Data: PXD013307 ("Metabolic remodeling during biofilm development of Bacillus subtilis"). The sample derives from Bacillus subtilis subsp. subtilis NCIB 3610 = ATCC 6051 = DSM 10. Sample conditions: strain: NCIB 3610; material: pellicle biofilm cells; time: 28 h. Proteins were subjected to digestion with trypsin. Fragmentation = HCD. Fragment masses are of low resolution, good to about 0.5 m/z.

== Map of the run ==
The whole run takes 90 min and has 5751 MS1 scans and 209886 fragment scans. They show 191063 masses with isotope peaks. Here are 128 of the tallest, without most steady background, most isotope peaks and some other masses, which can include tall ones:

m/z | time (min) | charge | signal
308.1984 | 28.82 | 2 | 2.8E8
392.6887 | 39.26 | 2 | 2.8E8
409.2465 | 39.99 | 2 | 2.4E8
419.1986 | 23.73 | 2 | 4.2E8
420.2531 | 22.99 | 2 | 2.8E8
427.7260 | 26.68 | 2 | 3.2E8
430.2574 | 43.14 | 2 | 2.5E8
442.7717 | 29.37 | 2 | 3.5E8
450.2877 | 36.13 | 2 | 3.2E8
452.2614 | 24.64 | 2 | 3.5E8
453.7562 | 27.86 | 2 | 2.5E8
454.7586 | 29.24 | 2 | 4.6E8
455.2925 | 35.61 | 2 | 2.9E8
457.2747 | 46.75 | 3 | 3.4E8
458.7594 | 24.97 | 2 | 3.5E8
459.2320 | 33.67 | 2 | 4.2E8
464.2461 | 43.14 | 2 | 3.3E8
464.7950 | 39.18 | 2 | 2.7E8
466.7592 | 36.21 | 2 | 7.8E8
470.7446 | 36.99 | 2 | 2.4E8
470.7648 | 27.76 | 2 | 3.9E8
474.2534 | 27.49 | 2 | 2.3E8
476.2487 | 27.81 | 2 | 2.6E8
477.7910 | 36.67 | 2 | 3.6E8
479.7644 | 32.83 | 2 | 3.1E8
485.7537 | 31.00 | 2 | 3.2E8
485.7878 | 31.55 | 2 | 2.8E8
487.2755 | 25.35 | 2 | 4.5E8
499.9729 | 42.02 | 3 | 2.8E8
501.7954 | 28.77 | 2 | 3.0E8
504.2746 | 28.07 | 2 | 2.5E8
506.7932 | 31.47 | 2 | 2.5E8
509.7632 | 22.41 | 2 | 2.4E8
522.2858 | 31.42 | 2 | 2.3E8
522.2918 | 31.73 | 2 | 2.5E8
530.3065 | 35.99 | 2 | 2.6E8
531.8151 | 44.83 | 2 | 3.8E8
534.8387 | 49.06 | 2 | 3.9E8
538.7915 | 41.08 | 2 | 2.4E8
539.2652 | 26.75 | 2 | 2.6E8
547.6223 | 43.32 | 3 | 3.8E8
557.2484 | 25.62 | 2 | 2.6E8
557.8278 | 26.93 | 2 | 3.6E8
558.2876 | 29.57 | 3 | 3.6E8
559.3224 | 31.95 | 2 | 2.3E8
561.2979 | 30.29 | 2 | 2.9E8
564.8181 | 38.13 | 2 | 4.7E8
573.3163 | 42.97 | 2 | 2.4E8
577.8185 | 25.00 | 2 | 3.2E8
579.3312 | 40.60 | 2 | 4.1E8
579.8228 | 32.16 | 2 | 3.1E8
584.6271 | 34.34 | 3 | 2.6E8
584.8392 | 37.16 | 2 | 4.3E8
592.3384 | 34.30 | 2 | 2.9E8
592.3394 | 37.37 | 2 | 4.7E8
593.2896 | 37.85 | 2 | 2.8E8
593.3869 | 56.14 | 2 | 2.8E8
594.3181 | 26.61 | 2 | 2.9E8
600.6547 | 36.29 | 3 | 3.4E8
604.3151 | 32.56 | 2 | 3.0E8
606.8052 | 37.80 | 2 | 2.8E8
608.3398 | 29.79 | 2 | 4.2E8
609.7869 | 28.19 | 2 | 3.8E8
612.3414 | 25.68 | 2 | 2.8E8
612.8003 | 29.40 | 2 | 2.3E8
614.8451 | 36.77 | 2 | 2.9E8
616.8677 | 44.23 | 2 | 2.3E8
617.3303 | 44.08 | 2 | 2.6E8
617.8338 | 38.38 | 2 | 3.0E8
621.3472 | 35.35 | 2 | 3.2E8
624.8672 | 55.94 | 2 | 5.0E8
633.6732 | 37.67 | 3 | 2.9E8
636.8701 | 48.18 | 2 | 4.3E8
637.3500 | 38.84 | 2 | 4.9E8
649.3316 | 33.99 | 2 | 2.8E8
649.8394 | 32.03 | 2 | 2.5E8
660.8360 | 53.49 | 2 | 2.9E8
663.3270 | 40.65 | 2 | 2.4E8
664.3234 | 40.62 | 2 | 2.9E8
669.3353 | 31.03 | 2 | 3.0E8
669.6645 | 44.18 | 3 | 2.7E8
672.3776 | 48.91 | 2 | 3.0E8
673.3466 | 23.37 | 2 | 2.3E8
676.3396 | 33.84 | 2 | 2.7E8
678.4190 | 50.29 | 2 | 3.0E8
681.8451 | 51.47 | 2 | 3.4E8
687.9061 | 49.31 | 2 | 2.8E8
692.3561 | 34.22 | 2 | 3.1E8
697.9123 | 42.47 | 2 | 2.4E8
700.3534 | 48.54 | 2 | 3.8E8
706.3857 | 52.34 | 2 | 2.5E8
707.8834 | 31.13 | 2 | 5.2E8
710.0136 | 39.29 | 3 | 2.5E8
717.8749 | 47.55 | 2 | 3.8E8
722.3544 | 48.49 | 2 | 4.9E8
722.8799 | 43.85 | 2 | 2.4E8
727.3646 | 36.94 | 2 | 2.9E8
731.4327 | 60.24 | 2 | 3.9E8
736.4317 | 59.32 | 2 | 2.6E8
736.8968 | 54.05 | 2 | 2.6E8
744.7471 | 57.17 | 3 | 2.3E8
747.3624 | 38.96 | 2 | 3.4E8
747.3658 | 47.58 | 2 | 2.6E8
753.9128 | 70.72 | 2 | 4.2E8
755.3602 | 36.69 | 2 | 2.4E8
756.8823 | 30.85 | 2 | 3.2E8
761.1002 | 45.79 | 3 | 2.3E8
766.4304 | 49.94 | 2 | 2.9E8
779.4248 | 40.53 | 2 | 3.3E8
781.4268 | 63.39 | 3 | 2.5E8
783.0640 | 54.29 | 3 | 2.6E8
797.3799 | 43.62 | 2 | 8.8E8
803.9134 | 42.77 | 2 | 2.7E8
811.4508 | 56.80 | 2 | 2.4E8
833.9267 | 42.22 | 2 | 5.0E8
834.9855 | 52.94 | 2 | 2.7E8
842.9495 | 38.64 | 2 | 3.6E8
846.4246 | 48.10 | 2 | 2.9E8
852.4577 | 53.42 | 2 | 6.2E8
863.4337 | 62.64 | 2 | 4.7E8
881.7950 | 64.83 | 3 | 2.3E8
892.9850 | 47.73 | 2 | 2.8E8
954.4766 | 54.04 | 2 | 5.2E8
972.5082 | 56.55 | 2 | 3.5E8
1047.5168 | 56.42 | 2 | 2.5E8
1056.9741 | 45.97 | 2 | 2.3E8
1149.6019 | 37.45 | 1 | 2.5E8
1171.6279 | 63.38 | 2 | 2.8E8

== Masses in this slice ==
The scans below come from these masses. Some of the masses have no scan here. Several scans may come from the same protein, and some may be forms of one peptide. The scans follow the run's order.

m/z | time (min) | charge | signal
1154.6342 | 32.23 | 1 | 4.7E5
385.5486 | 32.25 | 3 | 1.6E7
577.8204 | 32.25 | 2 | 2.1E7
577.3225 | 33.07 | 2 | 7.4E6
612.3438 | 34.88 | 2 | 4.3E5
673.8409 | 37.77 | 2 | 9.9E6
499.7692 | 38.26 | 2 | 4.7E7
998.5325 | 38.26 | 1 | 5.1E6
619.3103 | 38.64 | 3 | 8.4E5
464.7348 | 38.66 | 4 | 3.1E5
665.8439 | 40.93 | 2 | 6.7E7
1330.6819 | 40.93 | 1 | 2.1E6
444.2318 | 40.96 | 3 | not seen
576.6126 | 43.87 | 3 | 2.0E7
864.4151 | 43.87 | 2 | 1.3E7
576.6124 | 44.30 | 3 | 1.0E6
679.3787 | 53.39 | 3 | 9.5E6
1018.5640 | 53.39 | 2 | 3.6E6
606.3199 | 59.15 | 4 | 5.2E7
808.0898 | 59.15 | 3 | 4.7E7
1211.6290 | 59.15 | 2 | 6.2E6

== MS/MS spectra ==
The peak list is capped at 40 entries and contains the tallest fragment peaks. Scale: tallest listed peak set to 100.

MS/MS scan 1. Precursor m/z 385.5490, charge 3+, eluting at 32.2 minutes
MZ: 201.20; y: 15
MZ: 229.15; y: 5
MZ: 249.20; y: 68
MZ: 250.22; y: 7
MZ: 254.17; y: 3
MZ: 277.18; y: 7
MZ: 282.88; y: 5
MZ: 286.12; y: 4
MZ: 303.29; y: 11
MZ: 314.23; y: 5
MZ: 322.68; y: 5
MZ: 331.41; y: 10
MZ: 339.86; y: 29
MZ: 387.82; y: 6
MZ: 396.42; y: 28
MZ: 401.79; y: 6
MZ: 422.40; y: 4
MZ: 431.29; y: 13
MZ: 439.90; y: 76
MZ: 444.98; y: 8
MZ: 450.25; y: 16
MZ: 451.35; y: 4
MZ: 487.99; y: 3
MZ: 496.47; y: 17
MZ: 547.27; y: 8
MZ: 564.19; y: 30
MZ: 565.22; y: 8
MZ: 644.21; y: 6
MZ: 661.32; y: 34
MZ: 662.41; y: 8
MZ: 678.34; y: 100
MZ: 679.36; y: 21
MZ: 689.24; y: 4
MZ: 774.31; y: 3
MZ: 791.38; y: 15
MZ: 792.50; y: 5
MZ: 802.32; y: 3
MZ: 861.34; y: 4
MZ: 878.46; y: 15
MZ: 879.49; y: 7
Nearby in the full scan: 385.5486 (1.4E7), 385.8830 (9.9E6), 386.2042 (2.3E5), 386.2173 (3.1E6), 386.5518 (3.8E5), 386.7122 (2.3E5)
Identified fragments: {"303.29": "y2 +KR", "450.25": "y3 +F", "564.19": "y4 +N", "282.88": "y4(2+)", "678.34": "y5 +N", "339.86": "y5(2+)", "791.38": "y6 +L", "396.42": "y6(2+)", "878.46": "y7 +S", "439.90": "y7(2+)", "496.47": "y8(2+) +L", "277.18": "b2 +YL", "286.12": "y2-17", "547.27": "y4-17", "661.32": "y5-17", "249.20": "a2", "331.41": "y8(3+) or y5-17(2+)", "451.35": "y3 M+1", "565.22": "y4 M+1", "662.41": "y5-17 M+1", "679.36": "y5 M+1", "792.50": "y6 M+1", "879.49": "y7 M+1"}
Best hit: YLSLNNFKR, probability 99%

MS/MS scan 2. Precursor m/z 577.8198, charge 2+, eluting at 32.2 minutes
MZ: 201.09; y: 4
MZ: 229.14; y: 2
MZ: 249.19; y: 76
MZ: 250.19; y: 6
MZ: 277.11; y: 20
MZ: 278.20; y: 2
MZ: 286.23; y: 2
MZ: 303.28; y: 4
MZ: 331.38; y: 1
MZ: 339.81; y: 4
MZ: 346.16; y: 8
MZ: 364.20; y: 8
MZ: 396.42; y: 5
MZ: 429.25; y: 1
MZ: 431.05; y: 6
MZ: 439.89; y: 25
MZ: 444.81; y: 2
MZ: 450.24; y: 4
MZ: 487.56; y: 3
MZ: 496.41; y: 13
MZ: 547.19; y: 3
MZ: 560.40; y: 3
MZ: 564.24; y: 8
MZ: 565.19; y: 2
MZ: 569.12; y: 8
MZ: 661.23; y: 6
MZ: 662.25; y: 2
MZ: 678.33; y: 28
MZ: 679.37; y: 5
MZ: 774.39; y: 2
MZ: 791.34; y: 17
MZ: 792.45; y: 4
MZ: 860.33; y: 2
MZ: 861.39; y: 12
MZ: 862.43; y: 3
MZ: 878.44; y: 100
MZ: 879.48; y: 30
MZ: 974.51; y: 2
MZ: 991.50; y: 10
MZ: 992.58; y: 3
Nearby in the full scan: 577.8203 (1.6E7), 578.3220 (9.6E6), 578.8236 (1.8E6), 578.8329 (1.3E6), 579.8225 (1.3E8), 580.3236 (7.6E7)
Same neutral mass as scan 1, at another charge and at about the same time. The peaks in common include that scan's y4, y5, y5(2+), y6, y6(2+), y7, y7(2+) and y8(2+).
Identified fragments: {"303.28": "y2 +KR", "450.24": "y3 +F", "564.24": "y4 +N", "678.33": "y5 +N", "339.81": "y5(2+)", "791.34": "y6 +L", "396.42": "y6(2+)", "878.44": "y7 +S", "439.89": "y7(2+)", "991.50": "y8 +L", "496.41": "y8(2+)", "277.11": "b2 +YL", "364.20": "b3 +S", "547.19": "y4-17", "661.23": "y5-17", "774.39": "y6-17", "861.39": "y7-17", "974.51": "y8-17", "346.16": "b3-18", "249.19": "a2", "565.19": "y4 M+1", "662.25": "y5-17 M+1", "679.37": "y5 M+1", "792.45": "y6 M+1", "862.43": "y7-17 M+1", "879.48": "y7 M+1", "992.58": "y8 M+1"}
Best hit: YLSLNNFKR, probability 99%

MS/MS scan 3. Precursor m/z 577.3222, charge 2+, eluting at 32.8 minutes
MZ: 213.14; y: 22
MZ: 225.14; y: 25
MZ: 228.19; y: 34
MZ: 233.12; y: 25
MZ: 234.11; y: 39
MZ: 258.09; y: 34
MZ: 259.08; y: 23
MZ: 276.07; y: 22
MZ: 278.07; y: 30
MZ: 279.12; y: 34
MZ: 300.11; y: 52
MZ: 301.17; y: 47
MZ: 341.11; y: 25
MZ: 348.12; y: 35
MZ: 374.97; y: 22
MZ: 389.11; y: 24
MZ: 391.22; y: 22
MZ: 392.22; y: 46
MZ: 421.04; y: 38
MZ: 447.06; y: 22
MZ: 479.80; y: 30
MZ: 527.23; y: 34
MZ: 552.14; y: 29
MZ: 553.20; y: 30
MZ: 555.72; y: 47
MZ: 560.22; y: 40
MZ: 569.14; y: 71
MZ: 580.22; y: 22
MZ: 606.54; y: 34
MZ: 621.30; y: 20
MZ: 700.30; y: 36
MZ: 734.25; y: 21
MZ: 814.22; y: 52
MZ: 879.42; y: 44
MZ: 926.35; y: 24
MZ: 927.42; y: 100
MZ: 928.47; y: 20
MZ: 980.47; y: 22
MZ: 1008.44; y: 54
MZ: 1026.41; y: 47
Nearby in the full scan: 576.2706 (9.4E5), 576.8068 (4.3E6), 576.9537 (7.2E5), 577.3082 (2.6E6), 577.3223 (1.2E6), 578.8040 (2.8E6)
Identified fragments: {"234.11": "y2 +SK", "348.12": "y3 +N", "552.14": "y5 +GF", "926.35": "y8 +INF", "228.19": "b2 +KV", "341.11": "b3 +I"}
Best hit: KVINFGFNSK, probability 98%

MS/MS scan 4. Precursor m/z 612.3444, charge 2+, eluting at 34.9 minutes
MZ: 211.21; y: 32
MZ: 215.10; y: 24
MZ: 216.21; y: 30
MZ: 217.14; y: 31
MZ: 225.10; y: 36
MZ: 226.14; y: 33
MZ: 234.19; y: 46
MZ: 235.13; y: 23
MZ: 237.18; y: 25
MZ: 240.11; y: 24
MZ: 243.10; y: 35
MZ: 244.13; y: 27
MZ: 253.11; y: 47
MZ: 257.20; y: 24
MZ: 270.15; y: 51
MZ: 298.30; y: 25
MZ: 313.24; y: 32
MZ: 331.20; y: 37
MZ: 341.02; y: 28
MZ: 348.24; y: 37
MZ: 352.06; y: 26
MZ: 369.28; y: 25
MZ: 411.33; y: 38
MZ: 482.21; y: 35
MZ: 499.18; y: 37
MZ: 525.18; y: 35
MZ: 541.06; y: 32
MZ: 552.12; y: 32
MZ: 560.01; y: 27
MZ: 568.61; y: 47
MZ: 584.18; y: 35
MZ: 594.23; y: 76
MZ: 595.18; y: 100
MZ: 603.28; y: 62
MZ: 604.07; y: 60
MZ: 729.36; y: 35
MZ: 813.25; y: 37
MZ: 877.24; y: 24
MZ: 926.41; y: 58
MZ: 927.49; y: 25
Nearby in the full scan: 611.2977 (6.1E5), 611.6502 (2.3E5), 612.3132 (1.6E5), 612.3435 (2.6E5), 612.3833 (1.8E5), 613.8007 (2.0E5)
Compared with scan 3, this peptide measures about 70.04 Da heavier. The peaks in common include that scan's y2, y3, y5 and y8. Moved by the same mass: scan 3's b2 to 298.30, b3 to 411.33.
Identified fragments: {"234.19": "y2 +SK", "348.24": "y3 +N", "552.12": "y5 +GF", "813.25": "y7 +NF", "926.41": "y8 +I", "298.30": "b2 +K(but)V", "411.33": "b3 +I", "525.18": "b4 +N", "729.36": "b6 +FG", "270.15": "a2", "603.28": "precursor-18(2+)", "927.49": "y8 M+1"}
Best hit: K(but)VINFGFNSK, probability 90%

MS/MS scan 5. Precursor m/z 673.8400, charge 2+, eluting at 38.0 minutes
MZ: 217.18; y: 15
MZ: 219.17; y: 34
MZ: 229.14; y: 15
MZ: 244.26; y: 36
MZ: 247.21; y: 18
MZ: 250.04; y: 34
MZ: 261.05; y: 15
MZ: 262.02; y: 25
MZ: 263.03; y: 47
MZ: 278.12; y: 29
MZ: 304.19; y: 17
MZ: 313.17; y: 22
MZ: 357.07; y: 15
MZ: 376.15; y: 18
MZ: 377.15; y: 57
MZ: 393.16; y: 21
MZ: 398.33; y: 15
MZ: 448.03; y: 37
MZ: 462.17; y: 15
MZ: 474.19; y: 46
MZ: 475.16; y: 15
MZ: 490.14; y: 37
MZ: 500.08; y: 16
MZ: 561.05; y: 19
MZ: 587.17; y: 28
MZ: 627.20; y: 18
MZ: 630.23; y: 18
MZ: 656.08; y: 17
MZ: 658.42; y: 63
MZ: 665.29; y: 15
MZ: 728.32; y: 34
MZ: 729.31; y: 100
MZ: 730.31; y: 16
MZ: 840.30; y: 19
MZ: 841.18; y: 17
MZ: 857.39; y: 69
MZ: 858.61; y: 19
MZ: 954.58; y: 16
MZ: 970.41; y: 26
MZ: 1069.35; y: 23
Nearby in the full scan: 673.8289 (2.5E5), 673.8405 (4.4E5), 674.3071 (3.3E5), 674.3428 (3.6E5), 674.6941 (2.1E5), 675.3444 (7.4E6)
Identified fragments: {"304.19": "y2 +ER", "474.19": "y4 +GL", "587.17": "y5 +I", "658.42": "y6 +A", "729.31": "y7 +A", "857.39": "y8 +Q", "970.41": "y9 +L", "263.03": "b2 +M(ox)D", "377.15": "b3 +N", "490.14": "b4 +L", "840.30": "y8-17", "462.17": "a4", "475.16": "y4 M+1", "730.31": "y7 M+1"}
Best hit: M(ox)DNLQAAIGLER, probability 99%

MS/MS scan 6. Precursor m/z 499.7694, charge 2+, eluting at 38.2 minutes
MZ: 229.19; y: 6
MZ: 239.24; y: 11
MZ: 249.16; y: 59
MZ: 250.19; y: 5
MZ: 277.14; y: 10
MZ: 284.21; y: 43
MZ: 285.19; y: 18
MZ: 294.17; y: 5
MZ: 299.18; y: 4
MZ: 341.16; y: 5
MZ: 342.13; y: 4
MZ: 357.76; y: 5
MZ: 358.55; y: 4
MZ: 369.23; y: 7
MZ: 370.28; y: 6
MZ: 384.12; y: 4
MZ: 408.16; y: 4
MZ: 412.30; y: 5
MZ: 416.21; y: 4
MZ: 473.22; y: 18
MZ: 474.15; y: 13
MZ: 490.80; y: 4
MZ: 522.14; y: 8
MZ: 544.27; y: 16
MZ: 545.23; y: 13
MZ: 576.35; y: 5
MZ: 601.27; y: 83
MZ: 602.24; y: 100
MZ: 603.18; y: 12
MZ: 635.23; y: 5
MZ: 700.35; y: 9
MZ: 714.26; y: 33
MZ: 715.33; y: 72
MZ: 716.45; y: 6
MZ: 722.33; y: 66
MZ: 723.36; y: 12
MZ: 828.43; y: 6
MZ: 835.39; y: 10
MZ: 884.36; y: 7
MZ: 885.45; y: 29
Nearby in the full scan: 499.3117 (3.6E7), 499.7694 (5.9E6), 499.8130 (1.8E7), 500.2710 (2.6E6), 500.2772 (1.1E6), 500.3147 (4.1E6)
Relative to scan 2, this peptide measures about 156.10 Da lighter. Recurring here: scan 2's b2. Shifted by that mass: scan 2's y3 to 294.17 (y2 here), y4 to 408.16 (y3 here), y5 to 522.14 (y4 here), y6 to 635.23 (y5 here), y7 to 722.33 (y6 here).
Identified fragments: {"294.17": "y2 +FK", "408.16": "y3 +N", "522.14": "y4 +N", "635.23": "y5 +L", "722.33": "y6 +S", "835.39": "y7 +L", "277.14": "b2 +YL", "249.16": "a2", "490.80": "precursor-18(2+)", "723.36": "y6 M+1"}
Best hit: YLSLNNFK, probability 99%

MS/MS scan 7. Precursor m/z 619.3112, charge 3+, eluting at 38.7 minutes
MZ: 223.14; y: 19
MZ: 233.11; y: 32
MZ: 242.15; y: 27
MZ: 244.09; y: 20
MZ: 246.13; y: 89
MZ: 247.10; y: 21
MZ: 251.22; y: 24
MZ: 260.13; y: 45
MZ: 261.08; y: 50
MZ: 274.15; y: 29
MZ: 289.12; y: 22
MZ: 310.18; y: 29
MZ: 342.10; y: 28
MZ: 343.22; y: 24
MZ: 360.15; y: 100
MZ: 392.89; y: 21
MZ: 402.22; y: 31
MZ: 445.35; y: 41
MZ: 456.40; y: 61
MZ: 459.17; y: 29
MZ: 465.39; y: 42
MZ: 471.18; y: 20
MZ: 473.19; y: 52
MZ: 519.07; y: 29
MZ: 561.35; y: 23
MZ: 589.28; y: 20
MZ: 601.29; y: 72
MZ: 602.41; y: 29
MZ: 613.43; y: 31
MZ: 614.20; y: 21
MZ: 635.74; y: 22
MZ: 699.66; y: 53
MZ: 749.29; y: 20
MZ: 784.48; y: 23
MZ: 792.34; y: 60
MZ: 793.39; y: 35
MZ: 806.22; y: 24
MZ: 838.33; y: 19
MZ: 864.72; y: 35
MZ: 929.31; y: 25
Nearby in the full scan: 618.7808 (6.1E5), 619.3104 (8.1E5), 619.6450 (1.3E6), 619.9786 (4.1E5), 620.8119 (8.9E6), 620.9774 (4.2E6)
Identified fragments: {"246.13": "y2 +VK", "360.15": "y3 +N", "459.17": "y4 +V", "792.34": "y7 +GFE", "929.31": "y8 +H", "465.39": "y8(2+)", "784.48": "y13(2+)", "864.72": "y14(2+) +C(cam)", "289.12": "b2 +KC(cam)", "402.22": "b3 +I", "561.35": "b9(2+)", "699.66": "b11(2+) +FE", "749.29": "b12(2+) +V", "806.22": "b13(2+) +N", "342.10": "y3-18", "261.08": "a2", "613.43": "precursor-18(3+)", "793.39": "y7 M+1"}
Best hit: KC(cam)IQFSYHGFEVNVK, probability 99%

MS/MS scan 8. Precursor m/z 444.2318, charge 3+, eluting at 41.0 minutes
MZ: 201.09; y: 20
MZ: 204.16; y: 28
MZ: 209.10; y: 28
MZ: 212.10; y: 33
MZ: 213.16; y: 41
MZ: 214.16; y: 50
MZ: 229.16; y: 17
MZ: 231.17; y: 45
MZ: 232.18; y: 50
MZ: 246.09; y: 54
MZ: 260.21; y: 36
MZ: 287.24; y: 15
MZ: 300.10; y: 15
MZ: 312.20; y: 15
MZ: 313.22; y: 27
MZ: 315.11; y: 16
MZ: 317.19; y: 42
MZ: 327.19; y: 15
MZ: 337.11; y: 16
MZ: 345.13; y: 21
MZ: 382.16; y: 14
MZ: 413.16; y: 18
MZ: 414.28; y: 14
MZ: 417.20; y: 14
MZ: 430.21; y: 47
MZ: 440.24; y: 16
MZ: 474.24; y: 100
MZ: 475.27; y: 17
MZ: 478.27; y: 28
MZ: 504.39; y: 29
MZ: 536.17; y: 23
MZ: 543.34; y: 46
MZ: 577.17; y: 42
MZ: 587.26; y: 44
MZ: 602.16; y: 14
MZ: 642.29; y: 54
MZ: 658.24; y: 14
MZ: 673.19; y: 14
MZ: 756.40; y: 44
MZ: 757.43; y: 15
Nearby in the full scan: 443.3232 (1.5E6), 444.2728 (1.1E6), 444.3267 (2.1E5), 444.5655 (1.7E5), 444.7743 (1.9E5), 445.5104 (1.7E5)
Identified fragments: {"417.20": "y3 +LER", "209.10": "y3(2+)", "587.26": "y5 +IG", "658.24": "y6 +A", "602.16": "b5", "673.19": "b6 +A", "337.11": "b6(2+)", "474.24": "y4 or b4"}
Best hit: MDNLQAAIGLER, probability 90%

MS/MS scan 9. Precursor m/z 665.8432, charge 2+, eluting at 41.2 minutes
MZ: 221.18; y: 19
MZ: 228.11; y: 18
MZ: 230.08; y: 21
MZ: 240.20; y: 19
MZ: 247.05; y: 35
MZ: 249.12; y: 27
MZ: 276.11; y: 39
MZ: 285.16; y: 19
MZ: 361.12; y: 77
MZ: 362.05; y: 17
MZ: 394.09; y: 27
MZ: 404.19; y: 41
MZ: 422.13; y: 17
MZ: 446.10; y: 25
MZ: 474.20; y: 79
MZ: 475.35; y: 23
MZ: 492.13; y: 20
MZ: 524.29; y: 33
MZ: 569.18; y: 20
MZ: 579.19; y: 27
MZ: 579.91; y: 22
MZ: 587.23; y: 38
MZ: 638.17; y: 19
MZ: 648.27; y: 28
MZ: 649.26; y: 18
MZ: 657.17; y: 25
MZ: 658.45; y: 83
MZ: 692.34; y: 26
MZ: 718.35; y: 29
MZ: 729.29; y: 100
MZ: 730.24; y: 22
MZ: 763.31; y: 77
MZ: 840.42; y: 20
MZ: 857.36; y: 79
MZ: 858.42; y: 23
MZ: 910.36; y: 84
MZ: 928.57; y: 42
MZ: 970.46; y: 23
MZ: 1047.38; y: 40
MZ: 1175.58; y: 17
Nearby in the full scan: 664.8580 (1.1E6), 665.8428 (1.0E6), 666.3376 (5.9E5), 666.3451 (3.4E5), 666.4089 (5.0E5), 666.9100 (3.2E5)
Compared with scan 5, the neutral mass is about 15.99 Da lighter. Recurring here: scan 5's y5, y6, y7 and y9. Shifted by that mass: that scan's b2 to 247.05, b3 to 361.12.
Identified fragments: {"587.23": "y5", "658.45": "y6 +A", "729.29": "y7 +A", "970.46": "y9 +LQ", "247.05": "b2 +MD", "361.12": "b3 +N", "569.18": "y5-18", "446.10": "a4", "474.20": "y4 or b4", "840.42": "b8-17 or y8-17", "857.36": "y8 or b8", "362.05": "b3 M+1", "730.24": "y7 M+1"}
Best hit: MDNLQAAIGLER, probability 99%

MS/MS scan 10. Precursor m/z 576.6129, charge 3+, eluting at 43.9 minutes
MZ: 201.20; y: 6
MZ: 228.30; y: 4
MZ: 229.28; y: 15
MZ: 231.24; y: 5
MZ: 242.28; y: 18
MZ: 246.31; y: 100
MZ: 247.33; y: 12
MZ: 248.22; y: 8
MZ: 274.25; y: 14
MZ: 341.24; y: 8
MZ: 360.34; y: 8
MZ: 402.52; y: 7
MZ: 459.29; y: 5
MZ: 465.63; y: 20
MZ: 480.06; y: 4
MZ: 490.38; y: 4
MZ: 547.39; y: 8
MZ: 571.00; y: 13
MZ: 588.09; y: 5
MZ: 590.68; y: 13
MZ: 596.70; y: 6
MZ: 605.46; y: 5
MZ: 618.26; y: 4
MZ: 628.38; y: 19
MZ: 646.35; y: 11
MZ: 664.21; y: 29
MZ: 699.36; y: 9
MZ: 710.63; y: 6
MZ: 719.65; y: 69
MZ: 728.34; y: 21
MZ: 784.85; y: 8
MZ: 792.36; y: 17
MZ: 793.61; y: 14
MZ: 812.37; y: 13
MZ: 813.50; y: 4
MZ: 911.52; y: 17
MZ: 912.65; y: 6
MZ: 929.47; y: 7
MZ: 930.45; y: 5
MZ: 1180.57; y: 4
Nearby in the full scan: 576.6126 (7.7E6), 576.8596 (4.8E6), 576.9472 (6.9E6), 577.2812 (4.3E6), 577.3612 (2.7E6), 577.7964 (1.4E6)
Relative to scan 7, the neutral mass is about 128.09 Da lighter. Recurring here: that scan's y2, y3, y4, y7, y8, y8(2+) and y13(2+). Moved by the same mass: that scan's b3 to 274.25 (b2 here).
Identified fragments: {"246.31": "y2 +VK", "360.34": "y3 +N", "459.29": "y4 +V", "792.36": "y7 +GFE", "929.47": "y8 +H", "465.63": "y8(2+)", "590.68": "y10(2+) +SY", "664.21": "y11(2+) +F", "728.34": "y12(2+) +Q", "784.85": "y13(2+) +I", "274.25": "b2 +C(cam)I", "402.52": "b3 +Q", "228.30": "y2-18", "229.28": "y2-17", "911.52": "y8-18", "618.26": "b5-18", "912.65": "y8-18 M+1", "930.45": "y8 M+1"}
Best hit: C(cam)IQFSYHGFEVNVK, probability 99%

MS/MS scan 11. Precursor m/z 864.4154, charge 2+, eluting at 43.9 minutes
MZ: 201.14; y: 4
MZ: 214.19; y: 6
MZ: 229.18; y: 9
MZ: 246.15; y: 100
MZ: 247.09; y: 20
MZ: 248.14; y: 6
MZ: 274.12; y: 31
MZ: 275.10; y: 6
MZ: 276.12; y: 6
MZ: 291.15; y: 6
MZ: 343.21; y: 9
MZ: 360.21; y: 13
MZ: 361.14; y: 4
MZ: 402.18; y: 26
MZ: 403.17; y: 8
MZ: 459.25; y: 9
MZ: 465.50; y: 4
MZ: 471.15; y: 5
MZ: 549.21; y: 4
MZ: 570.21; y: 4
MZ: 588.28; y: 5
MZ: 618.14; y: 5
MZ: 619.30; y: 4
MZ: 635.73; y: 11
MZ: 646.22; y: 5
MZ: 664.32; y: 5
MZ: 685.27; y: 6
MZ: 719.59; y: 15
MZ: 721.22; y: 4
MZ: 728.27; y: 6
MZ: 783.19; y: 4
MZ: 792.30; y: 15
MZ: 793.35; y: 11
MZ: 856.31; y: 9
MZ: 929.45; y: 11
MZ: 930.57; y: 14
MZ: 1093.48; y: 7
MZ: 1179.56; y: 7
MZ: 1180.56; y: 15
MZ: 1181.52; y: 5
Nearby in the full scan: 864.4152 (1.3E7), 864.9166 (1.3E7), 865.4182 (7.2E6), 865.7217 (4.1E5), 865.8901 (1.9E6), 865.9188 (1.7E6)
Same neutral mass as scan 10, at another charge and at about the same time. The peaks in common include scan 10's b2, b3, y3, y4, y7, y8 and y11(2+).
Identified fragments: {"360.21": "y3 +NVK", "459.25": "y4 +V", "588.28": "y5 +E", "792.30": "y7 +GF", "929.45": "y8 +H", "1179.56": "y10 +SY", "664.32": "y11(2+) +F", "274.12": "b2 +C(cam)I", "402.18": "b3 +Q", "549.21": "b4 +F", "635.73": "b10(2+)", "229.18": "y2-17", "343.21": "y3-17", "570.21": "y5-18", "618.14": "b5-18", "246.15": "y2 or a2", "856.31": "precursor-17(2+)", "361.14": "y3 M+1", "403.17": "b3 M+1"}
Best hit: C(cam)IQFSYHGFEVNVK, probability 99%

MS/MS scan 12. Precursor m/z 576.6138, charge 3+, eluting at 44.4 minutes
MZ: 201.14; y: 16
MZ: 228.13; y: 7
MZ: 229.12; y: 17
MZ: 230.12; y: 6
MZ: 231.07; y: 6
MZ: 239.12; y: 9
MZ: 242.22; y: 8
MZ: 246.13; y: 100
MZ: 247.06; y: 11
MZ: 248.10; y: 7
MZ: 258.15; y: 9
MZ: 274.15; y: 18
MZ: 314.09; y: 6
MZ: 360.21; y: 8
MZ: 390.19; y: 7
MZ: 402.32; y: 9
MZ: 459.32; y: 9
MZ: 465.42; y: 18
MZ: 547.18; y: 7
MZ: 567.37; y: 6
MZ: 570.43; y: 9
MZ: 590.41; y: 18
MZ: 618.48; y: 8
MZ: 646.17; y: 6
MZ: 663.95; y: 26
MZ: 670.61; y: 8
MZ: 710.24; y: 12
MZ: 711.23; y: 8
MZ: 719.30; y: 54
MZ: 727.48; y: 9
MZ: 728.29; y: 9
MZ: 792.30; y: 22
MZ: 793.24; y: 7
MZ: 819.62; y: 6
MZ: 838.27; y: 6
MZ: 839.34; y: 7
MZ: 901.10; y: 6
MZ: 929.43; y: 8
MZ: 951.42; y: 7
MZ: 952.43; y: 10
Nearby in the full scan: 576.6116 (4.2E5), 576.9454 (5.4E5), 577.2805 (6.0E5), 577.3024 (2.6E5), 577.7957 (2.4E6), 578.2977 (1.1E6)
The same precursor as scan 10. The peaks in common include scan 10's y3, y4, y7, y8, y8(2+), y10(2+), y11(2+) and y12(2+).
Identified fragments: {"246.13": "y2 +VK", "360.21": "y3 +N", "459.32": "y4 +V", "792.30": "y7 +GFE", "929.43": "y8 +H", "465.42": "y8(2+)", "590.41": "y10(2+) +SY", "663.95": "y11(2+) +F", "728.29": "y12(2+) +Q", "274.15": "b2 +C(cam)I", "228.13": "y2-18", "229.12": "y2-17", "719.30": "y12-18(2+) or y12-17(2+)", "793.24": "y7 M+1"}
Best hit: C(cam)IQFSYHGFEVNVK, probability 99%

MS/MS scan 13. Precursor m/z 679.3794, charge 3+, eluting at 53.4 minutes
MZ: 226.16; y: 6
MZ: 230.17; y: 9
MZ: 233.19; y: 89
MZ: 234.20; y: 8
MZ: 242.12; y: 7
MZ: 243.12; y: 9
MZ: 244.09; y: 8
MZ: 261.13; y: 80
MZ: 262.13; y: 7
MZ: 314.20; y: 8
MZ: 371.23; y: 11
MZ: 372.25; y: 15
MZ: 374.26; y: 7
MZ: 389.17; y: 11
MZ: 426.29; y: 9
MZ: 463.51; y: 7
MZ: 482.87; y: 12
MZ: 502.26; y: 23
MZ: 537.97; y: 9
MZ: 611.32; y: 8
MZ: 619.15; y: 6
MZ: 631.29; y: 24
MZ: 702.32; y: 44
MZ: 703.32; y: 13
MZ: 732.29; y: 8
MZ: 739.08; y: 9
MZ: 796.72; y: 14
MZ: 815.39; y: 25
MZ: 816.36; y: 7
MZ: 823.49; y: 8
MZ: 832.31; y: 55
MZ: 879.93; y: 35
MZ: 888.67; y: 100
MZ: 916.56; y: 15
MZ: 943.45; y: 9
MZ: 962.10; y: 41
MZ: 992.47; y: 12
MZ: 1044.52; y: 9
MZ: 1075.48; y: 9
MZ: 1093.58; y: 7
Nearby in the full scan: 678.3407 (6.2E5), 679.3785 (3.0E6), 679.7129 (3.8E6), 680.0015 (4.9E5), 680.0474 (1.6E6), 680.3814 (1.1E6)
Identified fragments: {"389.17": "y3 +QNK", "502.26": "y4 +L", "631.29": "y5 +E", "702.32": "y6 +A", "815.39": "y7 +L", "943.45": "y8 +Q", "1044.52": "y9 +T", "739.08": "y12(2+) +RYI", "796.72": "y13(2+) +D", "832.31": "y14(2+) +A", "962.10": "y16(2+) +FL", "374.26": "b3 +LFL", "992.47": "b8", "1093.58": "b9 +T", "611.32": "b10(2+) +Q", "371.23": "y3-18", "1075.48": "b9-18", "233.19": "a2", "243.12": "b2-18 or y2-18", "261.13": "y2 or b2", "888.67": "y15(2+) or b15(2+)", "816.36": "y7 M+1"}
Best hit: LFLADRYITQLAELQNK, probability 99%

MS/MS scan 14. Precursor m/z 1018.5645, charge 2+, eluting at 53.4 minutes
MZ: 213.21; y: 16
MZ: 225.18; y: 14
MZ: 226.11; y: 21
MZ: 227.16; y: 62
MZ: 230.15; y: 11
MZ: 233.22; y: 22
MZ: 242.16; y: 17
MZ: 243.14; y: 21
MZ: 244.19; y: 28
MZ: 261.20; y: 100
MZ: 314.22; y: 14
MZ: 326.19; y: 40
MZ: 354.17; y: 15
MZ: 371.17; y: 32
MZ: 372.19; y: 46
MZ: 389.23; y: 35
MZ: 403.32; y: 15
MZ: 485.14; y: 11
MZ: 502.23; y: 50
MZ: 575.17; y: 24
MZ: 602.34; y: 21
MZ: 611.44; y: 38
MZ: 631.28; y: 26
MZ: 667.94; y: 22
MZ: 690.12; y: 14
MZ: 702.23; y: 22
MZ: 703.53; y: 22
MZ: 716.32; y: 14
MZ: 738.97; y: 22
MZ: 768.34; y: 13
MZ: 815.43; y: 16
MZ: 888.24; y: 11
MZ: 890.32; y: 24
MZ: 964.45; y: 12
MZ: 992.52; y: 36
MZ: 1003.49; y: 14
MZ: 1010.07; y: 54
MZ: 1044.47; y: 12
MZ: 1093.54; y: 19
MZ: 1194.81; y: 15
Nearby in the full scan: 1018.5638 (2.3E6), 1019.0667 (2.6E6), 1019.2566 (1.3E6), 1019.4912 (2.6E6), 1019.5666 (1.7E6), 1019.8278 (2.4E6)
Same neutral mass as scan 13, in a different charge state and at about the same time. Recurring here: that scan's b10(2+), y3, y4, y5, y6, y7, y9 and y12(2+).
Identified fragments: {"389.23": "y3 +QNK", "502.23": "y4 +L", "631.28": "y5 +E", "702.23": "y6 +A", "815.43": "y7 +L", "1044.47": "y9 +TQ", "738.97": "y12(2+) +RYI", "716.32": "b6", "992.52": "b8 +YI", "1093.54": "b9 +T", "611.44": "b10(2+) +Q", "667.94": "b11(2+) +L", "703.53": "b12(2+) +A", "371.17": "y3-18", "372.19": "y3-17", "485.14": "y4-17", "233.22": "a2", "243.14": "b2-18 or y2-18", "261.20": "y2 or b2"}
Best hit: LFLADRYITQLAELQNK, probability 99%

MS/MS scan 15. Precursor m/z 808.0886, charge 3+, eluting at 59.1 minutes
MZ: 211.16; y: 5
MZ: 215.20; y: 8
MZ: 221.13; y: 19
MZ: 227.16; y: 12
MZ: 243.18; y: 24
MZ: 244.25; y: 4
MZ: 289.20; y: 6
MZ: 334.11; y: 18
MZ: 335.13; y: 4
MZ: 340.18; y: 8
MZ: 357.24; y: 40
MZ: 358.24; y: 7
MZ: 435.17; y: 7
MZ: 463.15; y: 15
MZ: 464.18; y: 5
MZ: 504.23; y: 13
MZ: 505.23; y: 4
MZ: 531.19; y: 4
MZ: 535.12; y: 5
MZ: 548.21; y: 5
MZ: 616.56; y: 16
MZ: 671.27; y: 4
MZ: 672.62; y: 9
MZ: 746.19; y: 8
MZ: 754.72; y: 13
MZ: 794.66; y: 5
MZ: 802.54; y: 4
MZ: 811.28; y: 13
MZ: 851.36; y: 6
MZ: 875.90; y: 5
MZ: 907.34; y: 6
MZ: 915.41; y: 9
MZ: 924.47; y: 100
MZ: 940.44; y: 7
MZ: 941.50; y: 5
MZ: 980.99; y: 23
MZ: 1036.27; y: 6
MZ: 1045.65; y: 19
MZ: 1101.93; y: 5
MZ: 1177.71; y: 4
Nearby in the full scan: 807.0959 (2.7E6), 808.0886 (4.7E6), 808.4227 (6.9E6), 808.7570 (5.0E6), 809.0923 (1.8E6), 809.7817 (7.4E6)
Identified fragments: {"357.24": "y3 +PIK", "504.23": "y4 +F", "940.44": "y7 +WHL", "754.72": "y12(2+)", "811.28": "y13(2+) +L", "875.90": "y14(2+) +E", "924.47": "y15(2+) +P", "616.56": "y15(3+)", "980.99": "y16(2+) +L", "221.13": "b2 +GY", "334.11": "b3 +I", "463.15": "b4 +E", "915.41": "b8", "243.18": "y2-17", "340.18": "y3-17", "435.17": "a4", "548.21": "a5", "358.24": "y3 M+1", "464.18": "b4 M+1", "505.23": "y4 M+1", "941.50": "y7 M+1"}
Best hit: GYIELPELSEDHVWHLFPIK, probability 99%

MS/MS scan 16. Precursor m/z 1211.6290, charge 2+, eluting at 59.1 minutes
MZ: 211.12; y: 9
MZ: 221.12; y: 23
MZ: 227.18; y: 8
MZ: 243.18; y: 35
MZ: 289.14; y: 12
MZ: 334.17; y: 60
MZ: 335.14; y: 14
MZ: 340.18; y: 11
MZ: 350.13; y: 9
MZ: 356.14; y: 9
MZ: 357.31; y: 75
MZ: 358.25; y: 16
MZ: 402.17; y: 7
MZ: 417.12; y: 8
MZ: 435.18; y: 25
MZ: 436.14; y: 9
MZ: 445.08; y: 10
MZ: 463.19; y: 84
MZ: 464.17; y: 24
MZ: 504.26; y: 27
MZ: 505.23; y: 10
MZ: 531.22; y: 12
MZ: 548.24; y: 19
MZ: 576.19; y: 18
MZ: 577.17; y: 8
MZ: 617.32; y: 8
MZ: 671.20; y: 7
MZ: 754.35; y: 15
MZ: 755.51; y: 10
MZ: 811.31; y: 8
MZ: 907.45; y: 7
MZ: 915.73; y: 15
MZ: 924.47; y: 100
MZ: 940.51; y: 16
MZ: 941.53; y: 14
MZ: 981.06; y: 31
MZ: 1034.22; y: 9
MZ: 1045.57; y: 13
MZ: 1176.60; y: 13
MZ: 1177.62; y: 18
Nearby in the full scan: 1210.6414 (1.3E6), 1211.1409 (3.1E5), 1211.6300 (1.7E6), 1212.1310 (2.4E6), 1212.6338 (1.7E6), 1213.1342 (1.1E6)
Same neutral mass as scan 15, in a different charge state and at about the same time. The peaks in common include that scan's b2, b3, b4, y3, y4, y7 and y15(2+).
Identified fragments: {"357.31": "y3 +PIK", "504.26": "y4 +F", "617.32": "y5 +L", "940.51": "y7 +WH", "1176.60": "y9 +HV", "924.47": "y15(2+)", "221.12": "b2 +GY", "334.17": "b3 +I", "463.19": "b4 +E", "576.19": "b5 +L", "243.18": "y2-17", "340.18": "y3-17", "445.08": "b4-18", "435.18": "a4", "548.24": "a5", "754.35": "y6 or y12(2+)", "358.25": "y3 M+1", "464.17": "b4 M+1", "505.23": "y4 M+1", "577.17": "b5 M+1"}
Best hit: GYIELPELSEDHVWHLFPIK, probability 99%

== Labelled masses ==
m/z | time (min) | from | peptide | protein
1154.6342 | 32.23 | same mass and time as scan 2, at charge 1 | YLSLNNFKR | ntdA
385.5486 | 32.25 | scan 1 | YLSLNNFKR | ntdA
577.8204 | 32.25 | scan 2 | YLSLNNFKR | ntdA
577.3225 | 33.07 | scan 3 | KVINFGFNSK | ntdA
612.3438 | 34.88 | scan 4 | K(but)VINFGFNSK | ntdA
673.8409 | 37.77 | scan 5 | M(ox)DNLQAAIGLER | ntdA
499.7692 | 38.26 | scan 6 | YLSLNNFK | ntdA
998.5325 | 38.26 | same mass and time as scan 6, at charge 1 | YLSLNNFK | ntdA
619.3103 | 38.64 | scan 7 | KC(cam)IQFSYHGFEVNVK | ntdA
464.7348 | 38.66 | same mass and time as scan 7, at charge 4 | KC(cam)IQFSYHGFEVNVK | ntdA
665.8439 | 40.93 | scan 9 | MDNLQAAIGLER | ntdA
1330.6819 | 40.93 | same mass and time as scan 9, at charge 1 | MDNLQAAIGLER | ntdA
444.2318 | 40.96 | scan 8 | MDNLQAAIGLER | ntdA
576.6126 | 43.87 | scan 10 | C(cam)IQFSYHGFEVNVK | ntdA
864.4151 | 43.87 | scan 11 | C(cam)IQFSYHGFEVNVK | ntdA
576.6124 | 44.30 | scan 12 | C(cam)IQFSYHGFEVNVK | ntdA
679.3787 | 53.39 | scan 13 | LFLADRYITQLAELQNK | ntdA
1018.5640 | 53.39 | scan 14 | LFLADRYITQLAELQNK | ntdA
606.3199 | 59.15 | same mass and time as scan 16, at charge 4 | GYIELPELSEDHVWHLFPIK | ntdA
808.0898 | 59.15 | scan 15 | GYIELPELSEDHVWHLFPIK | ntdA
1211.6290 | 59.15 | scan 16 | GYIELPELSEDHVWHLFPIK | ntdA

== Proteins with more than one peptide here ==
- Scans 1, 2, 3, 4, 5, 6, 7, 8, 9, 10, 11, 12, 13, 14, 15 and 16: 8 peptides of 3-oxo-glucose-6-phosphate:glutamate aminotransferase (ntdA, O07566). These scans cover residues 268-282, 285-306 and 309-354 of its 441 residues.